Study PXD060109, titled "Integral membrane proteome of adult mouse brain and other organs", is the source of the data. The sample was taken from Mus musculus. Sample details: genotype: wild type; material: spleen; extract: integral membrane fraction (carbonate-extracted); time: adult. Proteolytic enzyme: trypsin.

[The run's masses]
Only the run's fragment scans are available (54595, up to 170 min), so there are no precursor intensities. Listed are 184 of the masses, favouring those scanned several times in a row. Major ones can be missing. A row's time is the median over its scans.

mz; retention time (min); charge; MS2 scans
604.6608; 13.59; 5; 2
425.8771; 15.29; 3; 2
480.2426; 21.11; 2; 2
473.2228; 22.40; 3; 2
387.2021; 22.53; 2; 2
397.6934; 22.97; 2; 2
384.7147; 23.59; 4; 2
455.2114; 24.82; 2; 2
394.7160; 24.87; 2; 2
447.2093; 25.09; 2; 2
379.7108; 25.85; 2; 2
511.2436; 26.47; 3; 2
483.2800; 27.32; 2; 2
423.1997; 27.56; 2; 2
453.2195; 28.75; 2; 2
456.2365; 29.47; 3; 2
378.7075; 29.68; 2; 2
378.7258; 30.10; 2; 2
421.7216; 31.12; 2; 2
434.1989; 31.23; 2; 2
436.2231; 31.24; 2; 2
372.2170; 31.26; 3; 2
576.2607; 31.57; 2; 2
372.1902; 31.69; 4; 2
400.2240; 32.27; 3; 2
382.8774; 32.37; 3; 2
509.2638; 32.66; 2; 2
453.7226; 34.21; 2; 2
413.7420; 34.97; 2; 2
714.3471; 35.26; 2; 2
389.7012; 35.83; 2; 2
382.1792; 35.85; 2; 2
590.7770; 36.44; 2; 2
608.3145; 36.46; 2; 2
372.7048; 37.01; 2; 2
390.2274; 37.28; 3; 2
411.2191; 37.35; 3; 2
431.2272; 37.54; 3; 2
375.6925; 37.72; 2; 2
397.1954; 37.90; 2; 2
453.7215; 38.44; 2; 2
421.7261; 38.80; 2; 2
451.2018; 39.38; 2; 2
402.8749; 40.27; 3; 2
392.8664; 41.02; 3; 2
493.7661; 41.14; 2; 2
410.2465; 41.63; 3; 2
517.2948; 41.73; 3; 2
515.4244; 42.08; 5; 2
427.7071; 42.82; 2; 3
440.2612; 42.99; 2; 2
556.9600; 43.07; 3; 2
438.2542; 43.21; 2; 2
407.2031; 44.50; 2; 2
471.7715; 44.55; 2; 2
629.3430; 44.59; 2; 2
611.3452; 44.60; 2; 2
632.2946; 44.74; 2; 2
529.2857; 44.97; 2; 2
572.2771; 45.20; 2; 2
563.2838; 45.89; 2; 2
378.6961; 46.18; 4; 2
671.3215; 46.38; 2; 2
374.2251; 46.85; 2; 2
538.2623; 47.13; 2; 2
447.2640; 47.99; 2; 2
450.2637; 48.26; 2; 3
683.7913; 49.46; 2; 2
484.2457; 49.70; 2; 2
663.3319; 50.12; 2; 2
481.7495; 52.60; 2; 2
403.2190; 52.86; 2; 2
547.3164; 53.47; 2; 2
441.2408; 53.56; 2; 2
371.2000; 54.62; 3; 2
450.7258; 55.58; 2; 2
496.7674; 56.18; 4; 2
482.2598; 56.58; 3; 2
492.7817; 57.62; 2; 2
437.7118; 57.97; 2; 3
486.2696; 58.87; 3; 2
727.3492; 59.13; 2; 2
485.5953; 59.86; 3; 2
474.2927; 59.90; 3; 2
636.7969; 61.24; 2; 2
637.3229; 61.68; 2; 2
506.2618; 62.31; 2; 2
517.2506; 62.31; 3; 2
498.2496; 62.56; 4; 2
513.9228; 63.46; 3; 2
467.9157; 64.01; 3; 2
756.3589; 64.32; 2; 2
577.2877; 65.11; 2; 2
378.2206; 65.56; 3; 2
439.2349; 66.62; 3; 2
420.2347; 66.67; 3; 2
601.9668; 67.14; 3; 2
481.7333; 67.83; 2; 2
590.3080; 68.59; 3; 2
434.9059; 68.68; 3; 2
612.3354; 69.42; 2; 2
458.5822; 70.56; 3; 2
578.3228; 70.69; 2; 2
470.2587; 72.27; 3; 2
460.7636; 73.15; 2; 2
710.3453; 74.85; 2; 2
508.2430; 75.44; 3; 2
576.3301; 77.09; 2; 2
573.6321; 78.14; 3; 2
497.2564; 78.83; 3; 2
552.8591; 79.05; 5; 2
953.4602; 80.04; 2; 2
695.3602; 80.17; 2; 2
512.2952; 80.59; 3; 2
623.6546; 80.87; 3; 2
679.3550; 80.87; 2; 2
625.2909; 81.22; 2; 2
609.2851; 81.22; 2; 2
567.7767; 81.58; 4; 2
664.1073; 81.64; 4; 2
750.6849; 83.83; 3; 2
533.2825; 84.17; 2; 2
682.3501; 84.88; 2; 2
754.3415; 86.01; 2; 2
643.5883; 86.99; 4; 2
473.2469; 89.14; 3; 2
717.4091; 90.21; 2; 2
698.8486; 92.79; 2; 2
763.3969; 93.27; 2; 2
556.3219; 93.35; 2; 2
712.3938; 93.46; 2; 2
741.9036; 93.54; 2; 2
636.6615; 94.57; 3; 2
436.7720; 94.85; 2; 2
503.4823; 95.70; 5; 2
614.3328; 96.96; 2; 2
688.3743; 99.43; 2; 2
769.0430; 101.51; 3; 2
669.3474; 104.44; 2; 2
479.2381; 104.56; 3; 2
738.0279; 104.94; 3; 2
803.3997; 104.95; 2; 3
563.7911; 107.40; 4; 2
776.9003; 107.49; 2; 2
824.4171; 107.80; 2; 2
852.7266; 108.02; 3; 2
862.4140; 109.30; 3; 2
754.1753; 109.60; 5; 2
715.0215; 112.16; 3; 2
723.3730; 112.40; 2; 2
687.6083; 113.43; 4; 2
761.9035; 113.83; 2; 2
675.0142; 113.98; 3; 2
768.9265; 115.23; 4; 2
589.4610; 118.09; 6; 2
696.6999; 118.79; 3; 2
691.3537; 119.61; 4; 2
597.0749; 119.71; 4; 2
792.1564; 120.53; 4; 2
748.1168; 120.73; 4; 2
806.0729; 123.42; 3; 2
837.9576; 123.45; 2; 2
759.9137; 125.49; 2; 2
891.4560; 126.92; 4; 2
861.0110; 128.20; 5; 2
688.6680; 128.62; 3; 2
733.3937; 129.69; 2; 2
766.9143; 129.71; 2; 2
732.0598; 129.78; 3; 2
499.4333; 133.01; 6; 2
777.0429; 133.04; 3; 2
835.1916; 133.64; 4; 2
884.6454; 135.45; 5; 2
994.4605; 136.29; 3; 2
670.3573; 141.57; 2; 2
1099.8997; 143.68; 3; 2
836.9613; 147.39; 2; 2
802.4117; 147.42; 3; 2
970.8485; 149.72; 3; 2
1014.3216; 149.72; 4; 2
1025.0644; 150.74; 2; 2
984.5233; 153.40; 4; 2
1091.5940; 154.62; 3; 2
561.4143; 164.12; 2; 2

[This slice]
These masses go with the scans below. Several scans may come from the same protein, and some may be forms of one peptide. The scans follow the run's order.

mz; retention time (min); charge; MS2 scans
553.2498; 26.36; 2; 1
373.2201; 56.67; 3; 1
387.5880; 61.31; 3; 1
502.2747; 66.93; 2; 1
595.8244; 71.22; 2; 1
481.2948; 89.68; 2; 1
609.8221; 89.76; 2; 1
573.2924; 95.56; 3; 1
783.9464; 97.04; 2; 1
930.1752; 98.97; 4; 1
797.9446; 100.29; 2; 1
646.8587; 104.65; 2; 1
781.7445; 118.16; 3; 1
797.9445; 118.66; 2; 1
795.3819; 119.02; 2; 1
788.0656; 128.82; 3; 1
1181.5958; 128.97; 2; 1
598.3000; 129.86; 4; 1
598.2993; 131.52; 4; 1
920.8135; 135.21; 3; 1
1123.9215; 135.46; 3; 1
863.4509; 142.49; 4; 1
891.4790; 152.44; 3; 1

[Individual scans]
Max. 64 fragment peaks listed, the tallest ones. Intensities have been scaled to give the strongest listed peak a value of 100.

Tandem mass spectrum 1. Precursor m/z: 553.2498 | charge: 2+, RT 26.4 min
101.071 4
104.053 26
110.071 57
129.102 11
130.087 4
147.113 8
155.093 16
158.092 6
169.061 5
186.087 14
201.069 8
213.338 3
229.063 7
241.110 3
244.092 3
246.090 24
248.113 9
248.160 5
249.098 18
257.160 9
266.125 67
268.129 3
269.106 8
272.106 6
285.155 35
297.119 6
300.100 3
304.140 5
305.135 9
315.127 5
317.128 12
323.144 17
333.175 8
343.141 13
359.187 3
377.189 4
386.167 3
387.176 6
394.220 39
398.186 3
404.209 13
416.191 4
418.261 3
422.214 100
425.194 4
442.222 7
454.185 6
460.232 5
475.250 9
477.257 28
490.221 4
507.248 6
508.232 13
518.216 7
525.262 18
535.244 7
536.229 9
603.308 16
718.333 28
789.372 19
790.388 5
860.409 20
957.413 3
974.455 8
Peak labels: y1 147.113, y3 333.175, y4 404.209, y5 475.250, y7 603.308, y8 718.333, y9 789.372, y10 860.409, y11 974.455, b2 246.090, b3 317.128, y1-H2O 129.102, y1-NH3 130.087, b2-NH3 229.063, b3-NH3 300.100, ADG internal 244.092, AADG internal 315.127, imm M 104.053
Suggested sequence: MNAADGAAAGEK
P(correct): 99%
Competing matches: n/a

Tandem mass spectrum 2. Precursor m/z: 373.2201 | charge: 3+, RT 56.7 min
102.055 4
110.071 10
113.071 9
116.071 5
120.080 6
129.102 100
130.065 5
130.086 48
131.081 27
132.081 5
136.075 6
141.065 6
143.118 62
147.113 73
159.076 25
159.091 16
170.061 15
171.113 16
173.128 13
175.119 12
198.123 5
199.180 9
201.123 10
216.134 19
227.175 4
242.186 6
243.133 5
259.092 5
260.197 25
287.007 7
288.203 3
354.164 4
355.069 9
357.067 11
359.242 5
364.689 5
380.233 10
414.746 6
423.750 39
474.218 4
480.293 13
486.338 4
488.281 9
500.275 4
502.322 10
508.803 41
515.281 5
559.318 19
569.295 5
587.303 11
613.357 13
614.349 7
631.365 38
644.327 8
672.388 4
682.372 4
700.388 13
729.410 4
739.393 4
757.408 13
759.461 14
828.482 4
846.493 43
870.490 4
Peak labels: y1 147.113, y2 260.197, y4 502.322, y5 631.365, y6 759.461, y6(2+) 380.233, y7 846.493, y7(2+) 423.750, y8(2+) 480.293, y9(2+) 508.803, b2 159.076, y1-H2O 129.102, y1-NH3 130.086, y2-H2O 242.186, y5-H2O 613.357, y7-H2O 828.482, y7-H2O(2+) 414.746, b2-H2O 141.065, a2 131.081, GL-CO internal 143.118, GL internal 171.113, LS-CO internal 173.128, SK-H2O internal 198.123, LL-CO internal 199.180, LS internal 201.123, SK internal 216.134, LL internal 227.175, EL internal 243.133, EE internal 259.092, SKEE internal 474.218, KEEL internal 500.275, imm E 102.055
Suggested sequence: TGLSKEELLK
P(correct): 99%
Competing matches: n/a

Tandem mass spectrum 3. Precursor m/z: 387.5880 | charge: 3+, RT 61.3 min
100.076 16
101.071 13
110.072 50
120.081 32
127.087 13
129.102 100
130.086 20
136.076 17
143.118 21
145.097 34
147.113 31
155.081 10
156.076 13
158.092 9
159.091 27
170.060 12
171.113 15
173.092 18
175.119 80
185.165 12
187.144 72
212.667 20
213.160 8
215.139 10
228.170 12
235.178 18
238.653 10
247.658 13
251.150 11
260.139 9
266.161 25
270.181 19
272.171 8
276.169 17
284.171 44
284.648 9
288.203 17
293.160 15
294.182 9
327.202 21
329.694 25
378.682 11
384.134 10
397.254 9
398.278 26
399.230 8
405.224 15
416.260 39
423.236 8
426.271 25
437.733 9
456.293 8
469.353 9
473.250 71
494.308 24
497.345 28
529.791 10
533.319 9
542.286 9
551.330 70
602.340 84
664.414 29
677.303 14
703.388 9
Peak labels: y1 147.113, y2 284.171, y3 397.254, y4 494.308, y4(2+) 247.658, y5 551.330, y5(2+) 276.169, y6 664.414, b2 228.170, b4 398.278, b5 497.345, y1-H2O 129.102, y1-NH3 130.086, y2-H2O 266.161, a5 469.353, GLV internal 270.181, GPIH internal 405.224, imm H 110.072
Suggested sequence: VKGLVLGPIHK
P(correct): 99%
Competing matches: n/a

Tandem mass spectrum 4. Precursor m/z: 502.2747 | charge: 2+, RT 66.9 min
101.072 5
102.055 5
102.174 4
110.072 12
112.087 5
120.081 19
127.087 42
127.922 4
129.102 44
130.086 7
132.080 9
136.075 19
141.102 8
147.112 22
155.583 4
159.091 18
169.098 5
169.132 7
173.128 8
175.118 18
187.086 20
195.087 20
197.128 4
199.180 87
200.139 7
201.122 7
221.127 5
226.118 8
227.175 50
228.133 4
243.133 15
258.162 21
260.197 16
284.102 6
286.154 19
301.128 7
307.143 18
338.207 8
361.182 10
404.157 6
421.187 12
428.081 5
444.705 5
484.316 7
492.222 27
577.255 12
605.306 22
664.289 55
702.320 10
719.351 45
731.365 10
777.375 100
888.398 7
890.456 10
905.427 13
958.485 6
Peak labels: y1 175.118, y3 361.182, y5 577.255, y6 664.289, y7 777.375, y8 890.456, b2 227.175, a2 199.180, imm R-NH3 112.087
Suggested sequence: LLLSTDS(+27.99)AR
P(correct): 85%
Competing matches: n/a

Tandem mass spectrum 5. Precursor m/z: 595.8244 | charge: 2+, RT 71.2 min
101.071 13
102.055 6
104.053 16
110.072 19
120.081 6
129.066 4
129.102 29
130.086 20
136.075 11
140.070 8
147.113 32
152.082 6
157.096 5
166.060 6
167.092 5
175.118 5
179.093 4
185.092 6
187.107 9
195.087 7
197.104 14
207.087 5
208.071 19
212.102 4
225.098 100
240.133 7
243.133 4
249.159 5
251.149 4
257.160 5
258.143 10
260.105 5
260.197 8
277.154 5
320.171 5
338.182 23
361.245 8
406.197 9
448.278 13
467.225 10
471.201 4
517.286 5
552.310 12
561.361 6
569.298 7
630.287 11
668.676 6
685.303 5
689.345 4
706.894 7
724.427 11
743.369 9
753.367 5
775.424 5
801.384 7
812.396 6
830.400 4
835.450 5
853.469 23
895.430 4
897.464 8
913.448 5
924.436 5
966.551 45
Peak labels: y1 147.113, y2 260.197, y3 361.245, y4 448.278, y5 561.361, y6 724.427, y7 853.469, y8 966.551, y9(2+) 552.310, b2 225.098, b3 338.182, b4 467.225, b5 630.287, b6 743.369, b7 830.400, y1-H2O 129.102, y1-NH3 130.086, y7-H2O 835.450, b2-H2O 207.087, b3-H2O 320.171, b7-H2O 812.396, b8-H2O 913.448, a2 197.104, LE internal 243.133, YL-CO internal 249.159, HL internal 251.149, YL internal 277.154, LEY internal 406.197, imm E 102.055, imm H 110.072, imm Y 136.075
Suggested sequence: SHLEYLSTLK
P(correct): 99%
Competing matches: n/a

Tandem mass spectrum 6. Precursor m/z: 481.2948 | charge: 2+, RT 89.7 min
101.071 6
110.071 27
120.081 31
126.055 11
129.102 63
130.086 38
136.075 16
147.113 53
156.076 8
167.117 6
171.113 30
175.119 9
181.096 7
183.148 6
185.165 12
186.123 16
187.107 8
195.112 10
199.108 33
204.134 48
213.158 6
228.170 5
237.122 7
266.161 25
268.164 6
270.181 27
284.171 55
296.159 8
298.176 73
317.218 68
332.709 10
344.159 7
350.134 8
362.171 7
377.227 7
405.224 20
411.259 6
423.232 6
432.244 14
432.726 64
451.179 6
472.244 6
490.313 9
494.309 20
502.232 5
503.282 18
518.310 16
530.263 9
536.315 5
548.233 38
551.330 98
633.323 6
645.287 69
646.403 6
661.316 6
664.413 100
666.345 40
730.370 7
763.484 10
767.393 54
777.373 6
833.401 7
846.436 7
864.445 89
Against scan 3, this peptide measures about 199.17 Da lighter. The peaks in common include that scan's y1, y2, y4, y5 and y6. Shifted by that mass: scan 3's b4 to 199.108 (b2 here), b5 to 298.176 (b3 here).
Peak labels: y1 147.113, y2 284.171, y4 494.309, y5 551.330, y6 664.413, y6(2+) 332.709, y7 763.484, b2 199.108, b3 298.176, b4 411.259, y1-H2O 129.102, y1-NH3 130.086, y2-H2O 266.161, b2-H2O 181.096, a2 171.113, a3 270.181, LGP internal 268.164, GPIH internal 405.224, imm H 110.071
Suggested sequence: (+27.99)-GLVLGPIHK
P(correct): 85%
Competing matches: n/a

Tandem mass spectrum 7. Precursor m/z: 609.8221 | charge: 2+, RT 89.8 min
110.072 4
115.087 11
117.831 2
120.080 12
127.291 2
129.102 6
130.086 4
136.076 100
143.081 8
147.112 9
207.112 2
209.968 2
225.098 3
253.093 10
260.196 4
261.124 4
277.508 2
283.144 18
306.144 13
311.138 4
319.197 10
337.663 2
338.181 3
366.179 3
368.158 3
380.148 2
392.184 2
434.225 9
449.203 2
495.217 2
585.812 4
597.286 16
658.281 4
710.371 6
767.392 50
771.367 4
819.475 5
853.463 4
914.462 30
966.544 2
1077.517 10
Compared with scan 5, the neutral mass is about 28.00 Da heavier. The peaks in common include scan 5's y1, y2, y7 and y8. Moved by the same mass: that scan's b2 to 253.093, b3 to 366.179, b4 to 495.217, b5 to 658.281, b6 to 771.367.
Peak labels: y1 147.112, y2 260.196, y7 853.463, y8 966.544, b2 253.093, b3 366.179, b4 495.217, b5 658.281, b6 771.367, y1-H2O 129.102, y1-NH3 130.086, a2 225.098, a3 338.181, imm H 110.072, imm Y 136.076
Suggested sequence: (+27.99)-SHLEYLSTLK
P(correct): 65%
Competing matches: S(+27.99)HLEYLSTLK - 10%

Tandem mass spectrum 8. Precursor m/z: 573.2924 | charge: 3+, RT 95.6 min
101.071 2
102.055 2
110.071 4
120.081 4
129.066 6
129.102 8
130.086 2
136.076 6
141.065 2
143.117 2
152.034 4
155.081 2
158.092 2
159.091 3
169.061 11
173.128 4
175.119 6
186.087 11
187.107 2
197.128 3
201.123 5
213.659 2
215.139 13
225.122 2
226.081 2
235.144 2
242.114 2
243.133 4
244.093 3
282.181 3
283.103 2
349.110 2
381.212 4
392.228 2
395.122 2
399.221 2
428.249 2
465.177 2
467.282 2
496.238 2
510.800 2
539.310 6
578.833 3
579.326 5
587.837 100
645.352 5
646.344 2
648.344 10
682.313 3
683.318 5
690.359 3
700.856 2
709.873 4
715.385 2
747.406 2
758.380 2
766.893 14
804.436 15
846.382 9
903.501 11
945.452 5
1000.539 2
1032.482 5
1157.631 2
Peak labels: y1 175.119, y7(2+) 467.282, y8(2+) 510.800, y9(2+) 539.310, y10(2+) 587.837, y11(2+) 645.352, y12(2+) 709.873, y13(2+) 766.893, b2 186.087, y10-NH3 1157.631, y10-H2O(2+) 578.833, y10-NH3(2+) 579.326, y13-NH3(2+) 758.380, b2-NH3 169.061, b3-NH3 283.103, a2 158.092, PG internal 155.081, SL-CO internal 173.128, LT-H2O internal 197.128, SL internal 201.123, LT internal 215.139, NE-H2O internal 226.081, PGS internal 242.114, NE internal 244.093, imm Q 101.071, imm E 102.055, imm F 120.081
Suggested sequence: GQNEDPGSLLTQFRR
P(correct): 99%
Competing matches: n/a

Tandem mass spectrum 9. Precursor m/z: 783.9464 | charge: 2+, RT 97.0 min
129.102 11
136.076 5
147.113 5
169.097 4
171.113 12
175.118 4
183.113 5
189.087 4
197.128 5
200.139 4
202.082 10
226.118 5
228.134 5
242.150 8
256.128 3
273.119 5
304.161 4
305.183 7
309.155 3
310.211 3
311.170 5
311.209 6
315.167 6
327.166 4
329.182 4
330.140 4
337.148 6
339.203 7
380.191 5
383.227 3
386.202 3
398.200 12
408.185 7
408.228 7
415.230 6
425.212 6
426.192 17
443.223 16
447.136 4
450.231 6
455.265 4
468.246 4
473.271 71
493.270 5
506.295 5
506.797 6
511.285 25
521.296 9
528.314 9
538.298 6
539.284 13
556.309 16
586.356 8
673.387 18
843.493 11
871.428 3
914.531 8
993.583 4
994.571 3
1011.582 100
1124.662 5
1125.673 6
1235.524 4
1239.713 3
Peak labels: y1 147.113, y3 305.183, y5 473.271, y6 586.356, y7 673.387, y9 843.493, y10 914.531, y11 1011.582, y11(2+) 506.295, y12 1124.662, b2 171.113, b3 242.150, b4 329.182, b5 443.223, b6 556.309, y1-H2O 129.102, y2-H2O 200.139, y5-H2O 455.265, b4-H2O 311.170, b5-H2O 425.212, b6-H2O 538.298, b6-NH3 539.284, a5 415.230, a6 528.314, PA internal 169.097, SN internal 202.082, PAG internal 226.118, NL internal 228.134, PAS internal 256.128, ASN internal 273.119, SNL internal 315.167, PASA internal 327.166, GASN internal 330.140, LPAG internal 339.203, ASNL internal 386.202, y11(2+) isotope 506.797, y12 isotope 1125.673
Suggested sequence: LGASNLPAGISLPASAK
P(correct): 99%
Competing matches: n/a

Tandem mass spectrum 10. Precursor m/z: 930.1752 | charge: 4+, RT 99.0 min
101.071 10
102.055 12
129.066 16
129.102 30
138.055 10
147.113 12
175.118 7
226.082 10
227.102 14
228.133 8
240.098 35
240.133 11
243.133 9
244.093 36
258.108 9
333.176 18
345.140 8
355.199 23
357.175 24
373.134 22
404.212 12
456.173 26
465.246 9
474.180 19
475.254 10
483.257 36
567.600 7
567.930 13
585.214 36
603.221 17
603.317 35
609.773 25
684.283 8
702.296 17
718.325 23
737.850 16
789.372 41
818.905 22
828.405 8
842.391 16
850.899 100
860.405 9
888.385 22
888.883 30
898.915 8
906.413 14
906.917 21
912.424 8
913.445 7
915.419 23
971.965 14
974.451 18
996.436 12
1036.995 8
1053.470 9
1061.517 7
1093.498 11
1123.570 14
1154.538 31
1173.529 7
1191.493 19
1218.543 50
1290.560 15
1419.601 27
Relative to scan 1, this peptide measures about 2612.19 Da heavier. Shared peaks include that scan's y1, y3, y4, y5, y7, y9, y10 and y11.
Peak labels: y1 147.113, y3 333.176, y4 404.212, y5 475.254, y7 603.317, y9 789.372, y10 860.405, y11 974.451, y13 1218.543, y13(2+) 609.773, y15(2+) 737.850, y17(2+) 850.899, y17(3+) 567.600, y18(2+) 915.419, y19(2+) 971.965, y21(2+) 1093.498, b2 258.108, b3 373.134, b4 474.180, b5 603.221, b6 702.296, b10 1191.493, b11 1290.560, b12 1419.601, b15(2+) 888.385, y1-H2O 129.102, y10-H2O 842.391, y13-CH4SO 1154.538, y18-H2O(2+) 906.413, y18-NH3(2+) 906.917, b2-H2O 240.098, b4-H2O 456.173, b5-H2O 585.214, b6-H2O 684.283, a1 102.055, a3 345.140, GA internal 129.066, EP internal 227.102, LN internal 228.133, EL internal 243.133, QD internal 244.093, PEK internal 355.199, ELN internal 357.175, PEKQ internal 483.257, imm Q 101.071, y17(3+) isotope 567.930, b15(2+) isotope 888.883
Suggested sequence: (+42.01)-SQDTEVDMKDVELNELEPEKQPM(+15.99)NAADGAAAGEK
P(correct): 99%
Competing matches: n/a

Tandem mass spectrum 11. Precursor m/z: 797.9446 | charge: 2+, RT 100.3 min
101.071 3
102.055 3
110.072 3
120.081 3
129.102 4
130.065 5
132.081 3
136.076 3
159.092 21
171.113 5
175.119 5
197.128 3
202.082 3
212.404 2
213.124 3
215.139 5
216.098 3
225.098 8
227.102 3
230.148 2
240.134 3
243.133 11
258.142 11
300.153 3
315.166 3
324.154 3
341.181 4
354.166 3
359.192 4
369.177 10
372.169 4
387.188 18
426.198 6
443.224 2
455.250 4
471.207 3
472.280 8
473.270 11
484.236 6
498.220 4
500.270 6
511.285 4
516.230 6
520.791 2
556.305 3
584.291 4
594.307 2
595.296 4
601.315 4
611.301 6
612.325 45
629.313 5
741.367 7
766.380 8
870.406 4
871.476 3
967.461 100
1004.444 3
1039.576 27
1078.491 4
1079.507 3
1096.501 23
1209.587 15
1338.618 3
Peak labels: y9 871.476, y11 1039.576, b2 171.113, b5 443.224, b6 556.305, y3-H2O 315.166, y4-NH3 387.188, y5-NH3 484.236, y11-H2O(2+) 511.285, b5-NH3 426.198
Suggested sequence: LGASNLPAGISLPASAK(+27.99)
P(correct): 25%
Competing matches: LGASNLPAGIS(+27.99)LPASAK - 15%

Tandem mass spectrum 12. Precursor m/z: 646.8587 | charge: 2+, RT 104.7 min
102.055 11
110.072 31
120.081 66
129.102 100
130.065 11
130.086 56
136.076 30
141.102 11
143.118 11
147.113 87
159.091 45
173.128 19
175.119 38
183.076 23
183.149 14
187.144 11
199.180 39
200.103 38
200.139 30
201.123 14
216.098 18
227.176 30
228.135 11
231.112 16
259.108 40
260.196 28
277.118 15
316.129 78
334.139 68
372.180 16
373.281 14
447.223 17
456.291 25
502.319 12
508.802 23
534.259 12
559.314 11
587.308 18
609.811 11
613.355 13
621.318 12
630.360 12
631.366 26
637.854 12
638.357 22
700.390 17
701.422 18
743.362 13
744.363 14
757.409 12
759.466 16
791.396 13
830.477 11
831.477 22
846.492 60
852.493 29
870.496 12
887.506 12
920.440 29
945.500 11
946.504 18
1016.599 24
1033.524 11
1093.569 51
Compared with scan 2, this peptide measures about 175.06 Da heavier. Recurring here: that scan's y1, y2, y4, y5, y6, y7 and y9(2+). Shifted by that mass: scan 2's b2 to 334.139 (b3 here).
Peak labels: y1 147.113, y2 260.196, y3 373.281, y4 502.319, y5 631.366, y6 759.466, y7 846.492, y9 1016.599, y9(2+) 508.802, b2 277.118, b3 334.139, b4 447.223, b5 534.259, b7 791.396, b8 920.440, b9 1033.524, y1-H2O 129.102, y1-NH3 130.086, y5-H2O 613.355, b2-H2O 259.108, b3-H2O 316.129, precursor-H2O(2+) 637.854, LS-CO internal 173.128, LL-CO internal 199.180, LS internal 201.123, LL internal 227.176, EEL internal 372.180, imm E 102.055, imm F 120.081
Suggested sequence: (+27.99)-FTGLSKEELLK
P(correct): 80%
Competing matches: FT(+27.99)GLSKEELLK - 5%

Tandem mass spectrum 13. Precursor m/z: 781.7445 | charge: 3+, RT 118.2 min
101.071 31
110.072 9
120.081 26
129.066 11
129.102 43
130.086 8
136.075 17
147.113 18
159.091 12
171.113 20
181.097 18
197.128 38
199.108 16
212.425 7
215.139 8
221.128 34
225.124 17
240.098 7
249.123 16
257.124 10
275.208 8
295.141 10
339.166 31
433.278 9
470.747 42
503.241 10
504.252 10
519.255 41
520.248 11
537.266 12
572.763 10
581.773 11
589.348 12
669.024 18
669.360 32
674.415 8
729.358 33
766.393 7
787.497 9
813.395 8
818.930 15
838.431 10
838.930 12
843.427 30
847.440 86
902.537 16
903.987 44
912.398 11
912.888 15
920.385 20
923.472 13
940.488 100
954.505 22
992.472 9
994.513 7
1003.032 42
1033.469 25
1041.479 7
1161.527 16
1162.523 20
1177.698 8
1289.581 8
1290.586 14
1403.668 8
Peak labels: y1 147.113, y2 275.208, y4 433.278, y6 674.415, y7 787.497, y8 902.537, y10 1177.698, y10(2+) 589.348, y14(2+) 818.930, y15(2+) 847.440, y16(2+) 903.987, y17(2+) 954.505, y18(2+) 1003.032, y18(3+) 669.024, b2 225.124, b3 339.166, b5 537.266, y1-H2O 129.102, y1-NH3 130.086, y15-H2O(2+) 838.431, y15-NH3(2+) 838.930, y18-NH3(2+) 994.513, b5-H2O 519.255, a2 197.128, LG internal 171.113, PT-H2O internal 181.097, PT internal 199.108, TL internal 215.139, imm Q 101.071, imm F 120.081, y18(3+) isotope 669.360
Suggested sequence: (-17.03)-QINPTLGSQEDFKDLLQSAKK
P(correct): 99%
Competing matches: n/a
Another precursor seems to contribute: TFAADHNYLQQLPPEIGNWK (3+, m/z 781.39): b2 249.123, y4 504.252, b8 920.385, y8 940.488, b9 1033.469, b10 1161.527, b11 1289.581

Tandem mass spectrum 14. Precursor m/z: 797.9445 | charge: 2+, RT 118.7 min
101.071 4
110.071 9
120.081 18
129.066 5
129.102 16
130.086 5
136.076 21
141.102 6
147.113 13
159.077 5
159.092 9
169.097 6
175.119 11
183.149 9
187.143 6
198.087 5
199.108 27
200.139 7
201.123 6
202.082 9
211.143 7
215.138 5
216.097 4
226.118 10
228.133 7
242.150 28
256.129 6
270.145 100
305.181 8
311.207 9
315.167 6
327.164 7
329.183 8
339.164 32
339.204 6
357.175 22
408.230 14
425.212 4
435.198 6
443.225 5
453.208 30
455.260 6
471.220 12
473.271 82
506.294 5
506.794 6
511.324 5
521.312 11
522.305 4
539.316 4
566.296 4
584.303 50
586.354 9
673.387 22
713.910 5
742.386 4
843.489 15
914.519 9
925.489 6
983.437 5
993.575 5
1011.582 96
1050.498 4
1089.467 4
Compared with scan 9, this peptide measures about 28.00 Da heavier. The peaks in common include that scan's y1, y3, y5, y6, y7, y9, y11 and y11(2+). Moved by the same mass: scan 9's b2 to 199.108, b3 to 270.145, b4 to 357.175, b5 to 471.220, b6 to 584.303.
Peak labels: y1 147.113, y3 305.181, y5 473.271, y6 586.354, y7 673.387, y9 843.489, y11 1011.582, y11(2+) 506.294, b2 199.108, b3 270.145, b4 357.175, b5 471.220, b6 584.303, y1-H2O 129.102, y1-NH3 130.086, y2-H2O 200.139, y2-NH3 201.123, y5-H2O 455.260, y11-H2O 993.575, b4-H2O 339.164, b5-H2O 453.208, b6-H2O 566.296, a3 242.150, a4 329.183, a5 443.225, GA-CO internal 101.071, GA internal 129.066, PA-CO internal 141.102, AS internal 159.077, PA internal 169.097, LP-CO internal 183.149, GAS-H2O internal 198.087, SN internal 202.082, LP internal 211.143, GAS internal 216.097, PAG internal 226.118, NL internal 228.133, PAS internal 256.129, SNL internal 315.167, PASA internal 327.164, LPAG internal 339.204, PAGISL internal 539.316, y11(2+) isotope 506.794
Suggested sequence: (+27.99)-LGASNLPAGISLPASAK
P(correct): 90%
Competing matches: n/a

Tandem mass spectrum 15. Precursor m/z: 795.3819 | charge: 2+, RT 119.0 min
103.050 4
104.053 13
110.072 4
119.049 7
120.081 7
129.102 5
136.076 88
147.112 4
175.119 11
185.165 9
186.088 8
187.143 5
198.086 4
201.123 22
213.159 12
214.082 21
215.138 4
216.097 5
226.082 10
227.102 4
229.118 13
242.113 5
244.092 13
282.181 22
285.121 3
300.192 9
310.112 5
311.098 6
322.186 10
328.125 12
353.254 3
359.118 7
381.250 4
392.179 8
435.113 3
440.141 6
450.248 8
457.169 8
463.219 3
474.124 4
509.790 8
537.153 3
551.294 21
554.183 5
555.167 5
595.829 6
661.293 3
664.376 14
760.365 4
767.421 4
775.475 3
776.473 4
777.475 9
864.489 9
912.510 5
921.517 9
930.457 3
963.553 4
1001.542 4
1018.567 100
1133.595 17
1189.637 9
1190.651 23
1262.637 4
Peak labels: y1 175.119, y2 322.186, y3 450.248, y4 551.294, y5 664.376, y7 864.489, y8 921.517, y9 1018.567, y9(2+) 509.790, y10 1133.595, y11 1262.637, b2 214.082, b3 328.125, b4 457.169, y9-NH3 1001.542, b3-H2O 310.112, b3-NH3 311.098, b4-NH3 440.141, b5-H2O 554.183, b5-NH3 555.167, a2 186.088, LT-CO internal 187.143, SL internal 201.123, LT internal 215.138, NE-CO internal 216.097, NE-H2O internal 226.082, PGS internal 242.113, NE internal 244.092, NED internal 359.118, imm F 120.081
Suggested sequence: (+27.99)-GQNEDPGSLLTQFR
P(correct): 55%
Competing matches: n/a

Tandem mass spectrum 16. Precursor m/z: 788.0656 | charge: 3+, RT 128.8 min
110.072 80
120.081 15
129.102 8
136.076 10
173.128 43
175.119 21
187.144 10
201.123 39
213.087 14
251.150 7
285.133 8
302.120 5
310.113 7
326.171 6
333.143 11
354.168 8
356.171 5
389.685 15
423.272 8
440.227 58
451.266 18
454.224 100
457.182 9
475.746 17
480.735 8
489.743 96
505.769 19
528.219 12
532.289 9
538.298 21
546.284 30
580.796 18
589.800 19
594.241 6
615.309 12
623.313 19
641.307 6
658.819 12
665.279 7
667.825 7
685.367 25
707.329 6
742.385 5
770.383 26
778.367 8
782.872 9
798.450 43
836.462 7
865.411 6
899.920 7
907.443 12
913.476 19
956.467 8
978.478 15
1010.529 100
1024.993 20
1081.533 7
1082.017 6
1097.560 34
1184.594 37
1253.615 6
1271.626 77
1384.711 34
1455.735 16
Peak labels: y1 175.119, y4 538.298, y5 685.367, y6 798.450, y7 913.476, y8 1010.529, y8(2+) 505.769, y9 1097.560, y10 1184.594, y11 1271.626, y12 1384.711, y13 1455.735, y18(2+) 1024.993, y19(2+) 1081.533, b2 201.123, b4 451.266, b6 623.313, b7 770.383, b8 907.443, b8(2+) 454.224, b9 978.478, b9(2+) 489.743, b10(2+) 546.284, b11(2+) 589.800, b15(2+) 782.872, b18(2+) 956.467, y11-H2O 1253.615, b9-H2O(2+) 480.735, b11-H2O(2+) 580.796, b13-H2O(2+) 667.825, a2 173.128, a4 423.272, a7 742.385, PD internal 213.087, LH internal 251.150, FH internal 285.133, HGD internal 310.113, PDL internal 326.171, FHA internal 356.171, HGDF internal 457.182, imm H 110.072, imm F 120.081, imm Y 136.076
Suggested sequence: SLLHGDFHALSSSPDLFSYIR
P(correct): 99%
Competing matches: n/a

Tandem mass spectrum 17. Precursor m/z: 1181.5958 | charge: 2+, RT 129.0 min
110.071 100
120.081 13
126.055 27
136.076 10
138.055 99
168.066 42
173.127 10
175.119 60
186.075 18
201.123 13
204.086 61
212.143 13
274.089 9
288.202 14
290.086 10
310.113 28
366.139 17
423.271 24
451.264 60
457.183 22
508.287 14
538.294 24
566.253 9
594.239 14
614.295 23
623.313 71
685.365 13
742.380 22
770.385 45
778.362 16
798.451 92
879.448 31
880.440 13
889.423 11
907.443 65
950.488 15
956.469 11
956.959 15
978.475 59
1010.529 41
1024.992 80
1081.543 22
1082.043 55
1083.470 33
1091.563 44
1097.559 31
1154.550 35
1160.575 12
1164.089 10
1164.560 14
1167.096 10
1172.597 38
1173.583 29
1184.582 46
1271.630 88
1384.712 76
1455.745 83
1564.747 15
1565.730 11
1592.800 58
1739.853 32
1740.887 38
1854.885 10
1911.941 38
The same neutral mass as scan 16, at another charge and at about the same time. Shared peaks include that scan's y8, y9, y10, y11, y12, y13, y18(2+) and y19(2+).
Peak labels: y1 175.119, y2 288.202, y4 538.294, y5 685.365, y6 798.451, y8 1010.529, y9 1097.559, y10 1184.582, y11 1271.630, y12 1384.712, y13 1455.745, y14 1592.800, y15 1739.853, y16 1854.885, y18(2+) 1024.992, y19(2+) 1081.543, b2 201.123, b4 451.264, b5 508.287, b6 623.313, b7 770.385, b8 907.443, b9 978.475, b10 1091.563, b15 1564.747, b18 1911.941, b18(2+) 956.469, b8-H2O 889.423, b11-H2O 1160.575, a2 173.127, a4 423.271, a8 879.448, a9 950.488, precursor-H2O(2+) 1172.597, HGD internal 310.113, HGDF internal 457.183, imm H 110.071, imm F 120.081, imm Y 136.076, y19(2+) isotope 1082.043
Suggested sequence: SLLHGDFHALSSSPDLFSYIR
P(correct): 99%
Competing matches: n/a

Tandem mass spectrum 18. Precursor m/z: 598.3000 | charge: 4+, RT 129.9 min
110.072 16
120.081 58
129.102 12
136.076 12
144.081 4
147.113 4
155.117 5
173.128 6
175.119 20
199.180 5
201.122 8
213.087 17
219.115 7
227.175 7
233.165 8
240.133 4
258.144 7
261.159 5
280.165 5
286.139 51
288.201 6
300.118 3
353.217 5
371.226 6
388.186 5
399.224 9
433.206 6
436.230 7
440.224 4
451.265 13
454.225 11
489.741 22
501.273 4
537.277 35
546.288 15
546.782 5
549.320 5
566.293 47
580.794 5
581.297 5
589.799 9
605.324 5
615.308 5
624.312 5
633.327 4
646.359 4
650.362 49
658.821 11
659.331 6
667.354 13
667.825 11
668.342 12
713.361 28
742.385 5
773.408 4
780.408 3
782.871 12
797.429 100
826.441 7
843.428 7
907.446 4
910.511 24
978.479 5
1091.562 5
Against scan 17, this peptide measures about 27.99 Da heavier. Shared peaks include that scan's b2, b4, b8, b9, b10, y1 and y2. Moved by the same mass: scan 17's y4 to 566.293, y5 to 713.361, y6 to 826.441.
Peak labels: y1 175.119, y2 288.201, y4 566.293, y5 713.361, y6 826.441, y13(2+) 742.385, b2 201.122, b4 451.265, b8 907.446, b8(2+) 454.225, b9 978.479, b9(2+) 489.741, b10 1091.562, b10(2+) 546.288, b11(2+) 589.799, b12(2+) 633.327, b15(2+) 782.871, b10-H2O(2+) 537.277, b11-H2O(2+) 580.794, b12-H2O(2+) 624.312, b13-H2O(2+) 667.825, a2 173.128, LL-CO internal 199.180, PD internal 213.087, LL internal 227.175, LF-CO internal 233.165, LF internal 261.159, SPD internal 300.118, imm H 110.072, imm F 120.081, imm Y 136.076, b11-H2O(2+) isotope 581.297
Suggested sequence: SLLHGDFHALSSSPDLFS(+27.99)YIR
P(correct): 90%
Competing matches: n/a

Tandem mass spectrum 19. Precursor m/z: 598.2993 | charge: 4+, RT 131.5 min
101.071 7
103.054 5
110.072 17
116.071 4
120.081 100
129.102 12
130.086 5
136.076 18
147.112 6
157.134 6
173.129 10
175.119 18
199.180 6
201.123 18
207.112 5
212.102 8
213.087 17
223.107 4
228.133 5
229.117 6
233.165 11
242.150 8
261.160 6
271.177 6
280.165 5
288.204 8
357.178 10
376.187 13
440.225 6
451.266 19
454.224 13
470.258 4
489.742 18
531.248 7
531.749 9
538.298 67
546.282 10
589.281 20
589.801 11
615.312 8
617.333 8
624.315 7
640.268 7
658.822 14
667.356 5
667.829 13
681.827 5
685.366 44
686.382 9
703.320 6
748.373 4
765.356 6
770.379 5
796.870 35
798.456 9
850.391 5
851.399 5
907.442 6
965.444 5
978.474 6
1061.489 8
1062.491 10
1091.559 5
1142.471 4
Peak labels: y1 175.119, y2 288.204, y4 538.298, y5 685.366, y6 798.456, b2 201.123, b4 451.266, b7 770.379, b8 907.442, b8(2+) 454.224, b9 978.474, b9(2+) 489.742, b10 1091.559, b10(2+) 546.282, b11(2+) 589.801, b15(2+) 796.870, y2-NH3 271.177, y5-H2O 667.356, b13-H2O(2+) 681.827, a2 173.129, PD internal 213.087, DL internal 229.117, LF-CO internal 233.165, LF internal 261.160, DLF internal 376.187, imm H 110.072, imm F 120.081, imm Y 136.076
Suggested sequence: SLLHGDFHALSS(+27.99)SPDLFSYIR
P(correct): 40%
Competing matches: SLLHGDFHALSSS(+27.99)PDLFSYIR - 40%; SLLHGDFHALS(+27.99)SSPDLFSYIR - 5%

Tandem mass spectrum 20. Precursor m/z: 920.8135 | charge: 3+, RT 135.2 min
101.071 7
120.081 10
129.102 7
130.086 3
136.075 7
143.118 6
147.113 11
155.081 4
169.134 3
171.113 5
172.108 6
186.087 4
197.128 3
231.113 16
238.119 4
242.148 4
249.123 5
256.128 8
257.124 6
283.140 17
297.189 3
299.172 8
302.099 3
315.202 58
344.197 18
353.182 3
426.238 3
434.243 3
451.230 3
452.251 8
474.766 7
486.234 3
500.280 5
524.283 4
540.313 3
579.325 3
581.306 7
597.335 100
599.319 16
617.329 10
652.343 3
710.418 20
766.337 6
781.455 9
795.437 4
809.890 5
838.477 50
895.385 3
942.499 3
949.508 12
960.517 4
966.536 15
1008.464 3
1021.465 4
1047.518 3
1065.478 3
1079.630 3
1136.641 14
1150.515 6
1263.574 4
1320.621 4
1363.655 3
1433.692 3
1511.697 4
Peak labels: y1 147.113, y3 315.202, y5 500.280, y6 597.335, y6(2+) 299.172, y7 710.418, y8 781.455, y9 838.477, y10 966.536, y11(2+) 540.313, y12 1136.641, b2 249.123, b6 617.329, b9 960.517, b14 1511.697, y1-H2O 129.102, y1-NH3 130.086, y3-H2O 297.189, y4-NH3 426.238, y10-NH3 949.508, b2-H2O 231.113, b3-H2O 344.197, b6-H2O 599.319, b8-H2O 795.437, b9-H2O 942.499, LG-CO internal 143.118, PG internal 155.081, PV-CO internal 169.134, LG internal 171.113, QG internal 186.087, PV internal 197.128, PGT-H2O internal 238.119, LQ internal 242.148, PGT internal 256.128, QGA internal 257.124, PGQ internal 283.140, GDE internal 302.099, PGTP internal 353.182, PGQPA internal 451.230, PGTPV internal 452.251, imm Q 101.071, imm F 120.081, imm Y 136.075
Suggested sequence: FTLPGTPVFSYGDELGLQGALPGQPAK
P(correct): 99%
Competing matches: n/a

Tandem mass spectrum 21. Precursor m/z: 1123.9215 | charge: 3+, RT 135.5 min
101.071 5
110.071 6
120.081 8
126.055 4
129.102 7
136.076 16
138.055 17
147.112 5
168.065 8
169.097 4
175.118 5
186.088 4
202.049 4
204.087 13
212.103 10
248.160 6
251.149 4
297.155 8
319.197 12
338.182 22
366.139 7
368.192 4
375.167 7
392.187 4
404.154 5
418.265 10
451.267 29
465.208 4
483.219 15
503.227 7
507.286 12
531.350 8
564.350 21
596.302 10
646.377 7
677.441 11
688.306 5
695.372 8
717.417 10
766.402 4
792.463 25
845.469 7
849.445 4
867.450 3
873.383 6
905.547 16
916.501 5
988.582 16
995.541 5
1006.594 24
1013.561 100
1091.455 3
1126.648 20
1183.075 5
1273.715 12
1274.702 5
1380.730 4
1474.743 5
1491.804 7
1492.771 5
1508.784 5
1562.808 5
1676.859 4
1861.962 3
Peak labels: y1 147.112, y2 248.160, y3 319.197, y4 418.265, y5 531.350, y6 646.377, y7 717.417, y8 845.469, y9 916.501, y10 1013.561, y10(2+) 507.286, y11 1126.648, y12 1273.715, y14 1562.808, y15 1676.859, y17 1861.962, b3 338.182, b4 451.267, b5 564.350, b6 677.441, b7 792.463, b8 905.547, b9 1006.594, y1-H2O 129.102, y10-H2O 995.541, y13-NH3 1474.743, b9-H2O 988.582, PA internal 169.097, QG internal 186.088, PN internal 212.103, IH internal 251.149, PAQ internal 297.155, PAQA internal 368.192, PNY internal 375.167, NAW(+31.99) internal 404.154, PAQAD internal 483.219, PNYQ internal 503.227, PAQADI internal 596.302, PNYQGQ internal 688.306, imm Q 101.071, imm H 110.071, imm F 120.081, imm Y 136.076
Suggested sequence: SIHIILDLTPNYQGQNAW(+31.99)FLPAQADIVATK
P(correct): 90%
Competing matches: n/a

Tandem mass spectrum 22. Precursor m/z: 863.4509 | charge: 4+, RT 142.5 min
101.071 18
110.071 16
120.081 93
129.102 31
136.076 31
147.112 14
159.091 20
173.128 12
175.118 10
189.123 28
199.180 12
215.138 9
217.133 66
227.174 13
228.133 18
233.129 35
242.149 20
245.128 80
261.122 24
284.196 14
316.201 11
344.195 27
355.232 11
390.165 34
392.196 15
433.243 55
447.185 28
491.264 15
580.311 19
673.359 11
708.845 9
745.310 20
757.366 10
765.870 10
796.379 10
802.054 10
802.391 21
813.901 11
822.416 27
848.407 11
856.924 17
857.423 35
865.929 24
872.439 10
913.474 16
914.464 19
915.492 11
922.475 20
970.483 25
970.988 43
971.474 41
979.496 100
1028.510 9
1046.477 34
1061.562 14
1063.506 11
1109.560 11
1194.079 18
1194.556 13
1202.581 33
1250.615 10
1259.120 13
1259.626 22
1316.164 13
Peak labels: y2 189.123, y4 433.243, y5 580.311, b6 745.310, b9 1046.477, b10(3+) 392.196, b12(2+) 708.845, b13(2+) 765.870, b14(2+) 822.416, b15(2+) 865.929, b16(2+) 922.475, b17(2+) 979.496, b19(2+) 1109.560, b21(2+) 1202.581, b21(3+) 802.054, b22(2+) 1259.120, b13-NH3(2+) 757.366, b14-NH3(2+) 813.901, b15-H2O(2+) 856.924, b15-NH3(2+) 857.423, b16-H2O(2+) 913.474, b17-H2O(2+) 970.483, b17-NH3(2+) 970.988, b21-NH3(2+) 1194.079, b22-NH3(2+) 1250.615, a1 101.071, LL-CO internal 199.180, FP-CO internal 217.133, LL internal 227.174, NL internal 228.133, PY-CO internal 233.129, LQ internal 242.149, FP internal 245.128, PY internal 261.122, GLL internal 284.196, PFV internal 344.195, LLQ internal 355.232, PYE internal 390.165, PYEG internal 447.185, FPFV internal 491.264, PYEGLL internal 673.359, imm F 120.081, imm Y 136.076, b21(3+) isotope 802.391, b22(2+) isotope 1259.626
Suggested sequence: QSREEDTSLKLENLSLNPYEGLLLQFPFVA
P(correct): 99%
Competing matches: n/a

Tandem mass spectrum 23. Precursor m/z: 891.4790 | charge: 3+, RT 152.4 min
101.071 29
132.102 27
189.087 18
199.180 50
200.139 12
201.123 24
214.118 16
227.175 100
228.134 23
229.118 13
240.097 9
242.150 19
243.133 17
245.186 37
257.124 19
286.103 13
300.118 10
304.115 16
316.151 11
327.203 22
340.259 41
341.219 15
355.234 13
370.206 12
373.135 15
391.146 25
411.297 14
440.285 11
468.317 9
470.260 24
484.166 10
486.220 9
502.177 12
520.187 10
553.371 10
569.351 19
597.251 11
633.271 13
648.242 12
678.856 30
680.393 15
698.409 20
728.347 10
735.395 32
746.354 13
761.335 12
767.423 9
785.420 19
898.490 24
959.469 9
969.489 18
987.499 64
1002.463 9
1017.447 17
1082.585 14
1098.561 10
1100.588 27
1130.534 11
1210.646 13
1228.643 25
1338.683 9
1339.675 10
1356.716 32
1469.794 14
Peak labels: y1 132.102, y2 245.186, b2 227.175, b3 340.259, b4 411.297, b5 468.317, b7 698.409, b10 987.499, b11 1100.588, b12 1228.643, b13 1356.716, b14 1469.794, y7-H2O 746.354, b7-H2O 680.393, b8-H2O 767.423, b10-H2O 969.489, b11-H2O 1082.585, b12-H2O 1210.646, b13-H2O 1338.683, b13-NH3 1339.675, a2 199.180, ST internal 189.087, NI-CO internal 200.139, DL-CO internal 201.123, VN internal 214.118, NI internal 228.134, DL internal 229.118, LQ internal 242.150, LE internal 243.133, QQ internal 257.124, ESS-H2O internal 286.103, ESS internal 304.115, SDL internal 316.151, IVN internal 327.203, QIV internal 341.219, LIAG internal 355.234, LQQ internal 370.206, STSD internal 391.146, IVNI internal 440.285, NILE internal 470.260, imm Q 101.071
Suggested sequence: LLIAGTESSDLQQIVNILESTSDLL
P(correct): 99%
Competing matches: n/a

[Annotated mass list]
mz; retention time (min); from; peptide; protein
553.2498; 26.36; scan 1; MNAADGAAAGEK; Slc3a2
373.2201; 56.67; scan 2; TGLSKEELLK; Slc3a2
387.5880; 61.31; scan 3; VKGLVLGPIHK; Slc3a2
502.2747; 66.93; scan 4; LLLSTDS(+27.99)AR; Slc3a2
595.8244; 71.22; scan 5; SHLEYLSTLK; Slc3a2
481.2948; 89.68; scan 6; (+27.99)-GLVLGPIHK; Slc3a2
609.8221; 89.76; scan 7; (+27.99)-SHLEYLSTLK (uncertain); Slc3a2, if the peptide is right
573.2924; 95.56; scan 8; GQNEDPGSLLTQFRR; Slc3a2
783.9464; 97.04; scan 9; LGASNLPAGISLPASAK; Slc3a2
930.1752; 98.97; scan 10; (+42.01)-SQDTEVDMKDVELNELEPEKQPM(+15.99)NAADGAAAGEK; Slc3a2
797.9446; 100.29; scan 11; LGASNLPAGISLPASAK(+27.99) (only a guess); Slc3a2, if the peptide is right
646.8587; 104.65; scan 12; (+27.99)-FTGLSKEELLK (site uncertain); Slc3a2
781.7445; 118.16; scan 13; (-17.03)-QINPTLGSQEDFKDLLQSAKK; Slc3a2
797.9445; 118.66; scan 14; (+27.99)-LGASNLPAGISLPASAK; Slc3a2
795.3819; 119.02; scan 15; (+27.99)-GQNEDPGSLLTQFR (uncertain); Slc3a2, if the peptide is right
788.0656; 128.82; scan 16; SLLHGDFHALSSSPDLFSYIR; Slc3a2
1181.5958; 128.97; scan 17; SLLHGDFHALSSSPDLFSYIR; Slc3a2
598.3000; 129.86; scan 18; SLLHGDFHALSSSPDLFS(+27.99)YIR; Slc3a2
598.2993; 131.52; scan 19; SLLHGDFHALSS(+27.99)SPDLFSYIR (site uncertain); Slc3a2
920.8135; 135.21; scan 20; FTLPGTPVFSYGDELGLQGALPGQPAK; Slc3a2
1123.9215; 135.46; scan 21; SIHIILDLTPNYQGQNAW(+31.99)FLPAQADIVATK; Slc3a2
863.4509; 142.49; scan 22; QSREEDTSLKLENLSLNPYEGLLLQFPFVA; Slc3a2
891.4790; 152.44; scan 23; LLIAGTESSDLQQIVNILESTSDLL; Slc3a2

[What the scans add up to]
- Scans 1, 2, 3, 4, 5, 6, 8, 9, 10, 12, 13, 14, 16, 17, 18, 19, 20, 21, 22 and 23: 16 peptides of Amino acid transporter heavy chain SLC3A2 (Slc3a2, P10852). These scans cover residues 2-35, 54-64, 139-159, 172-192, 194-223, 269-293, 352-378, 404-418, 428-448 and 471-526 of its 526 residues. Scans 7, 11 and 15 may belong here too.